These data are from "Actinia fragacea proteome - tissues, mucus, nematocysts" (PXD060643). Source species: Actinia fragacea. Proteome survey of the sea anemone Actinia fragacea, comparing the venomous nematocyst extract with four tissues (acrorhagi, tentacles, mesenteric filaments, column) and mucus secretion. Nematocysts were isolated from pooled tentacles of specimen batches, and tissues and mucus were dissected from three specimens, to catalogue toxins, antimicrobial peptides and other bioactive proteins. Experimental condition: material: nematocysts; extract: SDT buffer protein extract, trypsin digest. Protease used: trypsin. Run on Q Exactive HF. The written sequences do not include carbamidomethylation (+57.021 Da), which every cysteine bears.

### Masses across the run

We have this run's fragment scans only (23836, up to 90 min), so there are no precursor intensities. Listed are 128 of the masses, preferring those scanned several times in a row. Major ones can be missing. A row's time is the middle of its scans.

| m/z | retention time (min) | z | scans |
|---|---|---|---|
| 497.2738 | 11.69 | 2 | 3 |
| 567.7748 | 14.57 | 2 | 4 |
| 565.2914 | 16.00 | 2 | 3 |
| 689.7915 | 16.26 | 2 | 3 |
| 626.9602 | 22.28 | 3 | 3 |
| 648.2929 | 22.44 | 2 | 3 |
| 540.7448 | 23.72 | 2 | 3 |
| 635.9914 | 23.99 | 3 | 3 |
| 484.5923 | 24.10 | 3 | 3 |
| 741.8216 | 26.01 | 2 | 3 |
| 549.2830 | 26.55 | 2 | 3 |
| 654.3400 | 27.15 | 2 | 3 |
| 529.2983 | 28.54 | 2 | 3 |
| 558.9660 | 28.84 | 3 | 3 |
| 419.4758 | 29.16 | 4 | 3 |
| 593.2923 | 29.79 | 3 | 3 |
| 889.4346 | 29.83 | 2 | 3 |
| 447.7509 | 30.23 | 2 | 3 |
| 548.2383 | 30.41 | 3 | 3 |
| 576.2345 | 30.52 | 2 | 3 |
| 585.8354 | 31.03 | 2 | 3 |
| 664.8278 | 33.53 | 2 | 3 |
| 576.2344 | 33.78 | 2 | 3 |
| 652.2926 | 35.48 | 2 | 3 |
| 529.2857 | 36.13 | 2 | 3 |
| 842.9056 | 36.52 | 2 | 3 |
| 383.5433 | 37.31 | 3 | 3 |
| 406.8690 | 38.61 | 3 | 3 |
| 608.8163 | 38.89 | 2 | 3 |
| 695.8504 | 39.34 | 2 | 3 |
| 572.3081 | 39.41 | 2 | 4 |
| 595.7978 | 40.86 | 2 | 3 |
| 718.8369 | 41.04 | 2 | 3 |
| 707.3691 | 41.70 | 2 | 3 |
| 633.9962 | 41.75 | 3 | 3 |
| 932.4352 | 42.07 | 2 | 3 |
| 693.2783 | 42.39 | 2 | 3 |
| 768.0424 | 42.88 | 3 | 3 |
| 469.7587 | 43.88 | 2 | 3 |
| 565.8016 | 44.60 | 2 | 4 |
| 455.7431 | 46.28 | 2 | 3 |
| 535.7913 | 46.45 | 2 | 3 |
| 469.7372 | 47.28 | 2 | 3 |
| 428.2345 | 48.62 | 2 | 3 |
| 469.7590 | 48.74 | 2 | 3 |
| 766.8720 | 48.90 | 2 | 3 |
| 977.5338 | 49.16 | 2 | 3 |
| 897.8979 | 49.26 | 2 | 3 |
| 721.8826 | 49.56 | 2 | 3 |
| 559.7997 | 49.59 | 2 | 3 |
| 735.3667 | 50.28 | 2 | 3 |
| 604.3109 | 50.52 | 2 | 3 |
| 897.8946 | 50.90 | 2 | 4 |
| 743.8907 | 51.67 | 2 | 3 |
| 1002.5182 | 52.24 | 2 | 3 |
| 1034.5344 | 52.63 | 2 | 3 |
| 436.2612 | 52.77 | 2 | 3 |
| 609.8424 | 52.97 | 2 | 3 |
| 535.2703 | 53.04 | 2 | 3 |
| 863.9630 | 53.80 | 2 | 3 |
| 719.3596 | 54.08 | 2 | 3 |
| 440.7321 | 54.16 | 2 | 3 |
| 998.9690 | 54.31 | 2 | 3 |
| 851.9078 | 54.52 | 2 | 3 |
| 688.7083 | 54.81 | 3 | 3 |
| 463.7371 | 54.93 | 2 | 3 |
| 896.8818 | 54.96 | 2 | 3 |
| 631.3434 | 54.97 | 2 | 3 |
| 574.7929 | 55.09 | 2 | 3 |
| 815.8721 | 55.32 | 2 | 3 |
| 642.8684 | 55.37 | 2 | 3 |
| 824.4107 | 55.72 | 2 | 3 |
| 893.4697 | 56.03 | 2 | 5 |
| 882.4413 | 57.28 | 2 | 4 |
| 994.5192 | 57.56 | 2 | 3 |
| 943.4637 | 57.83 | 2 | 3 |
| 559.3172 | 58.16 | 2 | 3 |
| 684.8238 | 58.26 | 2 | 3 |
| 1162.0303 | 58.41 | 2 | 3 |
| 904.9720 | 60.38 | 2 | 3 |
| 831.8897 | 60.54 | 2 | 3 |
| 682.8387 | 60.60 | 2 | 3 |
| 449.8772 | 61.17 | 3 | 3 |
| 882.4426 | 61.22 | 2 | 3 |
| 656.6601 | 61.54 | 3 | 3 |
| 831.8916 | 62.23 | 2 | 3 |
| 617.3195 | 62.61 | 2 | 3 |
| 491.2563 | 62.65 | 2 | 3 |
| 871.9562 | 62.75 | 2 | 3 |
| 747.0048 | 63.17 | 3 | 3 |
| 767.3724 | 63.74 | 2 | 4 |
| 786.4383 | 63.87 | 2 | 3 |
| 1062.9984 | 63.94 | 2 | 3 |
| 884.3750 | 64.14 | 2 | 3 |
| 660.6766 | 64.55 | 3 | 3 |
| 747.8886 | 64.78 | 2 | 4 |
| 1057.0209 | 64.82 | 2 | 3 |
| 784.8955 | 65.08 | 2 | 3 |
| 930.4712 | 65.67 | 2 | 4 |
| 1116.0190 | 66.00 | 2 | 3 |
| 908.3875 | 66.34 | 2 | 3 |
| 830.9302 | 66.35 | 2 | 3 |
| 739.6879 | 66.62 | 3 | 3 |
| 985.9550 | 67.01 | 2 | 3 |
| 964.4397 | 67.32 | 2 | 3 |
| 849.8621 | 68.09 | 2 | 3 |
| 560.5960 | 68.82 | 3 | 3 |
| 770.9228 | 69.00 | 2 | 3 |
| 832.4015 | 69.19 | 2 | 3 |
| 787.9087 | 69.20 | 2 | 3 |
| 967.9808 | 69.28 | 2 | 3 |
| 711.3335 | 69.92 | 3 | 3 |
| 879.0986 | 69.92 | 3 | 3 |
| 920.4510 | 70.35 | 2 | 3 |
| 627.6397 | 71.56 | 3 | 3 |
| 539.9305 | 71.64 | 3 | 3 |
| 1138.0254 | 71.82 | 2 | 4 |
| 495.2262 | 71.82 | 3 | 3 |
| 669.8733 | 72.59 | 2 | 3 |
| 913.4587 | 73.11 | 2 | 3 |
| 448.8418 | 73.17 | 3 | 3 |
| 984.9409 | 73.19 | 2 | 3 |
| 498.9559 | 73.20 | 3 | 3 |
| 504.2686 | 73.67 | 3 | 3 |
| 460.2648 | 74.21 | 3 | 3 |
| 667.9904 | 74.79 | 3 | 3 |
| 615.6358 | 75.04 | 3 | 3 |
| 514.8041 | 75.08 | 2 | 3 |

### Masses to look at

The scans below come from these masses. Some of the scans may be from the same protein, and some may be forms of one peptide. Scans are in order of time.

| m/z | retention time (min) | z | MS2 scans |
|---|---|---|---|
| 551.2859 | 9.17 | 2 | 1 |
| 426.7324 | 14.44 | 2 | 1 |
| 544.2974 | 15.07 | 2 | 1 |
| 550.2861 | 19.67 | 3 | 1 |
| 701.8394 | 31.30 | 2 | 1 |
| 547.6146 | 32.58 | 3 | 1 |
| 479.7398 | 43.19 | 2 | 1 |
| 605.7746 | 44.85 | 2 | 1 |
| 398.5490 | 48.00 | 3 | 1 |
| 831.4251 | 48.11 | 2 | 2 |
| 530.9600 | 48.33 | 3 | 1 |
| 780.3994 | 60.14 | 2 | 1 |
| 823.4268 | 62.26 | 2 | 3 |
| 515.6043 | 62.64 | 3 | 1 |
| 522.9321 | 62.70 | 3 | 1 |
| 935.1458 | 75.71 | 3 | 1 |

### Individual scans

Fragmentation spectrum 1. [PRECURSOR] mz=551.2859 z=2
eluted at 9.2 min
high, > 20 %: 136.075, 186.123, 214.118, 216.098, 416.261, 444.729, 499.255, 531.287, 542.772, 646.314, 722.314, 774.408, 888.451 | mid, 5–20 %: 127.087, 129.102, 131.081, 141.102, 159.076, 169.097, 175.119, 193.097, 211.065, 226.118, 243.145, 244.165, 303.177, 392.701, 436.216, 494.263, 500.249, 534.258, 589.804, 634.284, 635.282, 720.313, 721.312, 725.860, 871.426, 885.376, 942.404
Marked peaks: y1 +R (175.119), y2 +Q (303.177), y3 +I (416.261), y4 +D (531.287), y5 +D (646.314), y6 +K (774.408), y7 +N (888.451), y7++ (444.729), y8++ +V (494.263), b2 +NV (214.118), y7-NH3 (871.426), y7-NH3++ (436.216), a2 (186.123), precursor-NH3++ (542.772), internal-NK (243.145)
Putative IDs:
- NVNKDDIQR, 0.99
From: Myosin-10-like (LOC116307794, A0A6P8J216, Actinia tenebrosa)

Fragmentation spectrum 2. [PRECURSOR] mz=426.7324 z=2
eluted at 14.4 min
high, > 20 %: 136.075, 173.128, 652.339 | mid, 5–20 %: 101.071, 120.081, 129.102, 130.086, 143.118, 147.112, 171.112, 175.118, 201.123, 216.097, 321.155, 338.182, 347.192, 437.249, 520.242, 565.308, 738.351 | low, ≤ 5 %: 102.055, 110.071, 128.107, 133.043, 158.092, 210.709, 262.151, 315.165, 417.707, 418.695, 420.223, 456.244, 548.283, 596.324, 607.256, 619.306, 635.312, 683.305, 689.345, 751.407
Marked peaks: y1 +R (175.118), y2 +Y (338.182), y3 +V (437.249), y4 +Q (565.308), y5 +S (652.339), y6 +V (751.407), b2 +TV (201.123), y1-NH3 (158.092), y2-NH3 (321.155), y3-NH3 (420.223), y4-NH3 (548.283), y5-NH3 (635.312), a2 (173.128), internal-SQ (216.097), internal-VSQ (315.165), immonium Q (101.071), immonium Y (136.075)
Putative IDs:
- TVSQVYR, 0.99
From: Myosin-10-like (LOC116307794, A0A6P8J216, Actinia tenebrosa)

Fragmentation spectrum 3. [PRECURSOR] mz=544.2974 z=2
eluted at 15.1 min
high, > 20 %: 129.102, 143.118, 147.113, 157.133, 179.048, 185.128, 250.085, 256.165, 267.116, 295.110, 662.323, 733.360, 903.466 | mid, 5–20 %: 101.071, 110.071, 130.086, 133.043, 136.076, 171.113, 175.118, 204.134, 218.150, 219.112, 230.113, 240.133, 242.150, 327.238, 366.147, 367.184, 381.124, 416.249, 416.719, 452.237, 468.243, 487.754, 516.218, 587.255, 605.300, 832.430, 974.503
Marked peaks: y1 +K (147.113), y2 +A (218.150), y4 +SY (468.243), y5 +H (605.300), y6 +G (662.323), y7 +A (733.360), y7++ (367.184), y8 +V (832.430), y8++ (416.719), y9 +A (903.466), y9++ (452.237), y10 +A (974.503), y10++ (487.754), b2 +LA (185.128), b3 +A (256.165), y1-H2O (129.102), y1-NH3 (130.086), a2 (157.133), internal-AV-CO (143.118), internal-AV (171.113), internal-AAV (242.150), immonium H (110.071), immonium Y (136.076)
Putative IDs:
- LAAVAGHSYAK, 0.99
From: Myosin-10-like (LOC116307794, A0A6P8J216, Actinia tenebrosa)

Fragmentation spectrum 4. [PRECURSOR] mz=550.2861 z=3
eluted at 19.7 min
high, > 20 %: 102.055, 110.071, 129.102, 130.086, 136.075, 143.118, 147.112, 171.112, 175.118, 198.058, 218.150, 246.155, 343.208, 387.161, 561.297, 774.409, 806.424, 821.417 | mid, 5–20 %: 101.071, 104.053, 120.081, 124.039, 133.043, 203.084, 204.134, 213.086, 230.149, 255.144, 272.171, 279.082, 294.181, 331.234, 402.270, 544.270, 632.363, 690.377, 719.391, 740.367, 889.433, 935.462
Marked peaks: y1 +K (147.112), y2 +A (218.150), y3 +I (331.234), y4 +A (402.270), y6 +TE (632.363), y7 +S (719.391), y8 +S (806.424), y9 +E (935.462), b2 +AV (171.112), y1-H2O (129.102), y1-NH3 (130.086), a2 (143.118), immonium Q (101.071), immonium E (102.055)
Putative IDs:
- AVTKDQAESSTEAIAK, 0.99
From: Myosin-10-like (LOC116307794, A0A6P8J216, Actinia tenebrosa)

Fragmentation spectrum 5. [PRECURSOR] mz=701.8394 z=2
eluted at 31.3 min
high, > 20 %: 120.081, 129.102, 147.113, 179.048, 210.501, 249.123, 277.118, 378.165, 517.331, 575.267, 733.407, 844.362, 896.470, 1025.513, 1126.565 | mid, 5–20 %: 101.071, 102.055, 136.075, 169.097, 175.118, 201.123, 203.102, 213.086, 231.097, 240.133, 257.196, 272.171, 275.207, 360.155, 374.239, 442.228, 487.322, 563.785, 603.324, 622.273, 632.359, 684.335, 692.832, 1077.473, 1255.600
Marked peaks: y1 +K (147.113), y2 +K (275.207), y4 +LE (517.331), y5 +D (632.359), y6 +T (733.407), y7 +Y (896.470), y8 +E (1025.513), y9 +T (1126.565), y9++ (563.785), y10 +E (1255.600), b2 +FE (277.118), b3 +T (378.165), y1-H2O (129.102), y2-H2O (257.196), b3-H2O (360.155), a2 (249.123), precursor-H2O++ (692.832), internal-ET-CO (203.102), internal-ET-H2O (213.086), internal-ET (231.097), immonium E (102.055), immonium F (120.081), immonium Y (136.075)
Putative IDs:
- FETEYTDLEKK, 0.99
From: Myosin-10-like (LOC116307794, A0A6P8J216, Actinia tenebrosa)

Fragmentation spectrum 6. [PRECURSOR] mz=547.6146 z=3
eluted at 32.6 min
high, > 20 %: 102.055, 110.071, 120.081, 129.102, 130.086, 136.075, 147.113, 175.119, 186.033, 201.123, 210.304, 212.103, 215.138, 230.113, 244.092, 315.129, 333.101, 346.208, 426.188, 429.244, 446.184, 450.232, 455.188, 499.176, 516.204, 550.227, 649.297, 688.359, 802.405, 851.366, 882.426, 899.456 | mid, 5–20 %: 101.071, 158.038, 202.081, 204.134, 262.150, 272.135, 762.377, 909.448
Marked peaks: y1 +K (147.113), y3 +AQ (346.208), y6 +NEV (688.359), y7 +N (802.405), y8 +P (899.456), y8++ (450.232), b2 +NS (202.081), b5 +DQA (516.204), y1-H2O (129.102), y1-NH3 (130.086), y8-NH3 (882.426), b5-NH3 (499.176), internal-DQA (315.129), internal-PNNE (455.188), immonium Q (101.071), immonium E (102.055)
Putative IDs:
- NSDQAILPNNEVAQK, 0.99
From: Myosin-10-like (LOC116307794, A0A6P8J216, Actinia tenebrosa)

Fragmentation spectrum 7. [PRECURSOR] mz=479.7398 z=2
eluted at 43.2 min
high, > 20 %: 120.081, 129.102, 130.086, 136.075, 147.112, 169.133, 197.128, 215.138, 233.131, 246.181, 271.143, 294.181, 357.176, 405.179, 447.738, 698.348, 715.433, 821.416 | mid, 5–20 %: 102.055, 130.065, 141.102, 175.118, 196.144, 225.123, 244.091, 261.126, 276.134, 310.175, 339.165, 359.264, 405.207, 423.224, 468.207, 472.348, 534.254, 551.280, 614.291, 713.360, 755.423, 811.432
Marked peaks: y1 +K (147.112), y2 +F (294.181), y3 +E (423.224), y4 +Q (551.280), y5 +F (698.348), y6 +L (811.432), b2 +M(ox)L (261.126), y1-H2O (129.102), y1-NH3 (130.086), y4-NH3 (534.254), b2-CH4SO (197.128), a2 (233.131), precursor-CH4SO++ (447.738), internal-FQ (276.134), internal-FQE (405.179), immonium E (102.055), immonium F (120.081)
Putative IDs:
- M(ox)LFQEFK, 0.98
From: Myosin-10-like (LOC116307794, A0A6P8J216, Actinia tenebrosa)

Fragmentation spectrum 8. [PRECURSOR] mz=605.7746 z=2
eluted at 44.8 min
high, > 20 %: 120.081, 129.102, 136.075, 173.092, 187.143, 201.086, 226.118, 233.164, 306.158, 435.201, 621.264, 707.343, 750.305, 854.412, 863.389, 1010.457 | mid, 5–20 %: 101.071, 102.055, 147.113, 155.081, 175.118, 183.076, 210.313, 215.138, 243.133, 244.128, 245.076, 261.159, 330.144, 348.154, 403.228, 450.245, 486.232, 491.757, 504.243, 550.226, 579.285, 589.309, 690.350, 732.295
Marked peaks: y1 +R (175.118), y2 +M (306.158), y3 +E (435.201), y4 +D (550.226), y5 +A (621.264), y6 +E (750.305), y7 +L (863.389), y8 +F (1010.457), b2 +EA (201.086), b3 +F (348.154), y6-H2O (732.295), b2-H2O (183.076), b3-H2O (330.144), a1 (102.055), a2 (173.092), internal-LE-CO (215.138), internal-FL-CO (233.164), internal-LE (243.133), internal-DE (245.076), internal-FL (261.159), immonium F (120.081)
Putative IDs:
- EAFLEADEMR, 0.99
From: Myosin-10-like (LOC116307794, A0A6P8J216, Actinia tenebrosa)

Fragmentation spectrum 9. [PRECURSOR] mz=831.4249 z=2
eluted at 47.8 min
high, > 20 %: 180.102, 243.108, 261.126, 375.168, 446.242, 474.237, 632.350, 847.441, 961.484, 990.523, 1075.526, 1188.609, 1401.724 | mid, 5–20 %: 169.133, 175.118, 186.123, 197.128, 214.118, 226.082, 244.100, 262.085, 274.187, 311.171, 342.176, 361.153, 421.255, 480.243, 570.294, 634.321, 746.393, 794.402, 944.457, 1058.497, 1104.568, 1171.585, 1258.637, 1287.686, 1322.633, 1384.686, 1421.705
Marked peaks: y1 +R (175.118), y2 +V (274.187), y3 +F (421.255), y5 +PN (632.350), y6 +N (746.393), y7 +T (847.441), y8 +N (961.484), y9 +N (1075.526), y10 +L (1188.609), y11 +V (1287.686), y12 +N (1401.724), b2 +LM(ox) (261.126), b3 +N (375.168), b4 +V (474.237), y8-NH3 (944.457), y9-NH3 (1058.497), y10-NH3 (1171.585), y12-NH3 (1384.686), b2-CH4SO (197.128), b3-CH4SO (311.171), b5-NH3 (570.294), a4 (446.242), internal-NV-CO (186.123), internal-NV (214.118), internal-M(ox)N (262.085), internal-M(ox)NV (361.153)
Putative IDs:
- LM(ox)NVLNNTNPNFVR, 0.99
From: Myosin-10-like (LOC116307794, A0A6P8J216, Actinia tenebrosa)
Probably mixed in: NQVAM(ox)NPVNTVFDAK, charge 2, m/z 832.41; its peaks: b2 (243.108), b3 (342.176), y4 (480.243), y7 (794.402), y9 (990.523), y10 (1104.568), y12 (1322.633), y13 (1421.705)

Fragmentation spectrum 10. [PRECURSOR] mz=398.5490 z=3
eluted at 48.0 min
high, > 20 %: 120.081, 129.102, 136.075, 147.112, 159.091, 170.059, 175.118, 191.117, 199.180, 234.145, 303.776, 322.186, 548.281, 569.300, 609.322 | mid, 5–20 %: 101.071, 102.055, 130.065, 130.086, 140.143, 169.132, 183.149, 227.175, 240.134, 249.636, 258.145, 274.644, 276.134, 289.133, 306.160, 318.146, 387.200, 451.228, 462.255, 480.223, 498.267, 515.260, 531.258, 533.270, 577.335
Marked peaks: y1 +R (175.118), y2 +F (322.186), y3 +E (451.228), y4 +P (548.281), y4++ (274.644), b2 +EK (258.145), b4 +FQ (533.270), y4-NH3 (531.258), b2-H2O (240.134), b3-H2O (387.200), b4-H2O (515.260), a1 (102.055), internal-FQ (276.134), immonium Q (101.071), immonium F (120.081)
Putative IDs:
- EKFQIPEFR, 0.99
From: Myosin-10-like (LOC116307794, A0A6P8J216, Actinia tenebrosa)

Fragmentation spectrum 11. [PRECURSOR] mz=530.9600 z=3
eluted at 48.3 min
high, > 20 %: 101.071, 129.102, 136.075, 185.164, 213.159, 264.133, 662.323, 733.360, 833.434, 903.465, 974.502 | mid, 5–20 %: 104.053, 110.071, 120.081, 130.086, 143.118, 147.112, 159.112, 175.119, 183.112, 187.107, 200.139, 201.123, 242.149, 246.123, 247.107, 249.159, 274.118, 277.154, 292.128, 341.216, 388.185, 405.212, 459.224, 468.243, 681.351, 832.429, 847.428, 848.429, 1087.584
Against scan 3, the neutral mass is about 503.28 Da heavier. Recurring here: that scan's y1, y4, y6, y7, y8, y9 and y10.
Marked peaks: y1 +K (147.112), y4 +SYA (468.243), y6 +GH (662.323), y7 +A (733.360), y8 +V (832.429), y9 +A (903.465), y10 +A (974.502), y11 +L (1087.584), b2 +VI (213.159), b3 +Q (341.216), y1-H2O (129.102), y1-NH3 (130.086), y2-H2O (200.139), y2-NH3 (201.123), a2 (185.164), internal-IQ (242.149), internal-YL-CO (249.159), internal-QY-CO (264.133), internal-YL (277.154), internal-QY (292.128), internal-IQY (405.212), immonium Q (101.071), immonium H (110.071), immonium Y (136.075)
Putative IDs:
- VIQYLAAVAGHSYAK, 0.99
From: Myosin-10-like (LOC116307794, A0A6P8J216, Actinia tenebrosa)

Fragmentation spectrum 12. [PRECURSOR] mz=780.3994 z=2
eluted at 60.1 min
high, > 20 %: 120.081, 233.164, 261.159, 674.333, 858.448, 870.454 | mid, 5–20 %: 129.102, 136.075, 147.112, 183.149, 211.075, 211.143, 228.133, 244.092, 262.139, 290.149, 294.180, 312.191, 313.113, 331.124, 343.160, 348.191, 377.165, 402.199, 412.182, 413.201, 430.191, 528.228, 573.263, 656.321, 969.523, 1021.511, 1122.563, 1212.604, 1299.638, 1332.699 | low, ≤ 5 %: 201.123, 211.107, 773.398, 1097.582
Marked peaks: y1 +K (147.112), y2 +D (262.139), y3 +D (377.165), y6 +PSI (674.333), y7 +V (773.398), y8 +P (870.454), y9 +V (969.523), y11 +GA (1097.582), y12 +N(deam) (1212.604), y13 +S (1299.638), b2 +FL (261.159), b3 +S (348.191), y1-H2O (129.102), y6-H2O (656.321), b6-H2O (573.263), a2 (233.164), internal-LS (201.123), internal-GAV (228.133), internal-N(deam)GA (244.092), internal-PVP (294.180), internal-SN(deam)GA (331.124), internal-N(deam)GAV (343.160), internal-PSID (413.201), internal-PSIDD (528.228), immonium F (120.081)
Putative IDs:
- FLSN(deam)GAVPVPSIDDK, 0.99
From: Myosin-10-like (LOC116307794, A0A6P8J216, Actinia tenebrosa)

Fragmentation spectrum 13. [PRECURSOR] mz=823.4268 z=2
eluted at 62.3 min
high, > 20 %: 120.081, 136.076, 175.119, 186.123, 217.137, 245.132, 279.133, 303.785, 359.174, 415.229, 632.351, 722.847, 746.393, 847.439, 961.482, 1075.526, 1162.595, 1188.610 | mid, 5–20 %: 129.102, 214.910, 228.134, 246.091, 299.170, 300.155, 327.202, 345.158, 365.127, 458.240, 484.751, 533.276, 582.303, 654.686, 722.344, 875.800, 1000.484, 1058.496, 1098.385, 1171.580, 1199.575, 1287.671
Against scan 9, this peptide measures about 16.00 Da lighter. Recurring here: that scan's y1, y5, y6, y7, y8, y9, y10 and y11. Shifted by that mass: that scan's b2 to 245.132, b3 to 359.174, b4 to 458.240.
Marked peaks: y1 +R (175.119), y5 (632.351), y6 +N (746.393), y7 +T (847.439), y8 +N (961.482), y9 +N (1075.526), y10 +L (1188.610), y11 +V (1287.671), b2 +LM (245.132), b3 +N (359.174), b4 +V (458.240), y9-NH3 (1058.496), y10-NH3 (1171.580), a2 (217.137), internal-LN (228.134), internal-MN (246.091), internal-NVL (327.202), internal-MNV (345.158), immonium F (120.081)
Putative IDs:
- LMNVLNNTNPNFVR, 0.99
From: Myosin-10-like (LOC116307794, A0A6P8J216, Actinia tenebrosa)

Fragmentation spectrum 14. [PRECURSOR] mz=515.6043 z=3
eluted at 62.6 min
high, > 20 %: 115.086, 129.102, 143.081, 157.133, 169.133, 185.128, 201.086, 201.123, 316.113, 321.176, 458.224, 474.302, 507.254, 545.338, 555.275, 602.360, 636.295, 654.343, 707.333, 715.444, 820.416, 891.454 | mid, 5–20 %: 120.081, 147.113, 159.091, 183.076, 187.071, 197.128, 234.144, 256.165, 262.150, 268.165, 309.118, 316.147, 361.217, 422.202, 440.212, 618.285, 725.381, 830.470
Marked peaks: y1 +K (147.113), y2 +S (234.144), y3 +S (321.176), y4 +W (507.254), y5 +E (636.295), y6 +A (707.333), y7 +L (820.416), y8 +A (891.454), b2 +AA (143.081), b3 +I (256.165), b5 +SD (458.224), b6 +P (555.275), b7 +V (654.343), b8 +A (725.381), y1-H2O (129.102), y5-H2O (618.285), b5-H2O (440.212), a2 (115.086), internal-AI-CO (157.133), internal-PV-CO (169.133), internal-AE-H2O (183.076), internal-AI (185.128), internal-PV (197.128), internal-AE (201.086), internal-IS (201.123), internal-PVA (268.165), internal-ISD (316.147), immonium W (159.091)
Putative IDs:
- AAISDPVALAEWSSK, 0.99
From: Myosin-10-like (LOC116307794, A0A6P8J216, Actinia tenebrosa)

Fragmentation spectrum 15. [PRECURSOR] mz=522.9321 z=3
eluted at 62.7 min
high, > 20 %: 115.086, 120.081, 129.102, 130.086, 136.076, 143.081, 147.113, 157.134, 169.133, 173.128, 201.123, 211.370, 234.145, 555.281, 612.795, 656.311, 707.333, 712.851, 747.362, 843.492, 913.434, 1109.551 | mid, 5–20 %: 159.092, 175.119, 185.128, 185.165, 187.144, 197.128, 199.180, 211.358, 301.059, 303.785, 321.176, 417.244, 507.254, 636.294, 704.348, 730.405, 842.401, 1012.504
Marked peaks: none made
Putative IDs: unassigned

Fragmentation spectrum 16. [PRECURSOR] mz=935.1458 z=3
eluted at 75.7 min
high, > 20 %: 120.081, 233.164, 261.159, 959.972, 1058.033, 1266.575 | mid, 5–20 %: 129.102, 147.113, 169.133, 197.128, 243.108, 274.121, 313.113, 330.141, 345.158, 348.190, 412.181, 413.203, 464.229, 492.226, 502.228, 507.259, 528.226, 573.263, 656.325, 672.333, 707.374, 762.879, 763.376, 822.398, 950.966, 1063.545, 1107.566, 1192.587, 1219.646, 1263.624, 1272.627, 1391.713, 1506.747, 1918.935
Against scan 12, this peptide measures about 1243.63 Da heavier. Recurring here: scan 12's b2, b3 and y1.
Marked peaks: y1 +K (147.113), y4 +SCL (507.259), y6 +SI (707.374), y7 +D (822.398), y9 +LQ (1063.545), y10 +E (1192.587), y11 +A (1263.624), y12 +K (1391.713), y13 +D (1506.747), y17 (1918.935), y17++ (959.972), y19++ +PV (1058.033), y20++ +V (1107.566), b2 +FL (261.159), b3 +S (348.190), y1-H2O (129.102), y17-H2O++ (950.966), b5-NH3 (502.228), b6-NH3 (573.263), b7-NH3 (672.333), a2 (233.164), internal-VP-CO (169.133), internal-VP (197.128), internal-NGA (243.108), internal-CL (274.121), internal-SNGA (330.141), internal-PSID (413.203), internal-PSIDD (528.226), internal-PSIDDK (656.325), immonium F (120.081)
Putative IDs:
- FLSNGAVPVPSIDDKAELQDSISCLK, 0.99
From: Myosin-10-like (LOC116307794, A0A6P8J216, Actinia tenebrosa)

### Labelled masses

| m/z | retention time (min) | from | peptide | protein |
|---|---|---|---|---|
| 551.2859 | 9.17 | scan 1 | NVNKDDIQR | Myosin-10-like (A0A6P8J216) |
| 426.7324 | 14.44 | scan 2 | TVSQVYR | Myosin-10-like (A0A6P8J216) |
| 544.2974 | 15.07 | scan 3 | LAAVAGHSYAK | Myosin-10-like (A0A6P8J216) |
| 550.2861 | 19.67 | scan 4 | AVTKDQAESSTEAIAK | Myosin-10-like (A0A6P8J216) |
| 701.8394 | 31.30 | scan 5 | FETEYTDLEKK | Myosin-10-like (A0A6P8J216) |
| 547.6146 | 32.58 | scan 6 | NSDQAILPNNEVAQK | Myosin-10-like (A0A6P8J216) |
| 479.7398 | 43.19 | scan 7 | M(ox)LFQEFK | Myosin-10-like (A0A6P8J216) |
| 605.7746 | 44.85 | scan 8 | EAFLEADEMR | Myosin-10-like (A0A6P8J216) |
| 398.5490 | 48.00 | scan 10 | EKFQIPEFR | Myosin-10-like (A0A6P8J216) |
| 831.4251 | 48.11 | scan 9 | LM(ox)NVLNNTNPNFVR | Myosin-10-like (A0A6P8J216) |
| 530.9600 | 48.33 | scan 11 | VIQYLAAVAGHSYAK | Myosin-10-like (A0A6P8J216) |
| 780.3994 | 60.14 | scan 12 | FLSN(deam)GAVPVPSIDDK | Myosin-10-like (A0A6P8J216) |
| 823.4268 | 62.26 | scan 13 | LMNVLNNTNPNFVR | Myosin-10-like (A0A6P8J216) |
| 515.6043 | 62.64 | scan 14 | AAISDPVALAEWSSK | Myosin-10-like (A0A6P8J216) |
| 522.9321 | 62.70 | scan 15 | unassigned | - |
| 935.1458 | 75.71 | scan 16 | FLSNGAVPVPSIDDKAELQDSISCLK | Myosin-10-like (A0A6P8J216) |

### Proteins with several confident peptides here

- Scans 1, 2, 3, 4, 5, 6, 7, 8, 9, 10, 11, 12, 13, 14 and 16: 14 peptides of Myosin-10-like (LOC116307794, A0A6P8J216, Actinia tenebrosa). These scans cover residues 13-27, 63-71, 184-198, 306-331, 363-377, 408-423, 555-563, 640-646, 652-665, 707-713, 859-869 and 889-898 of its 1961 residues.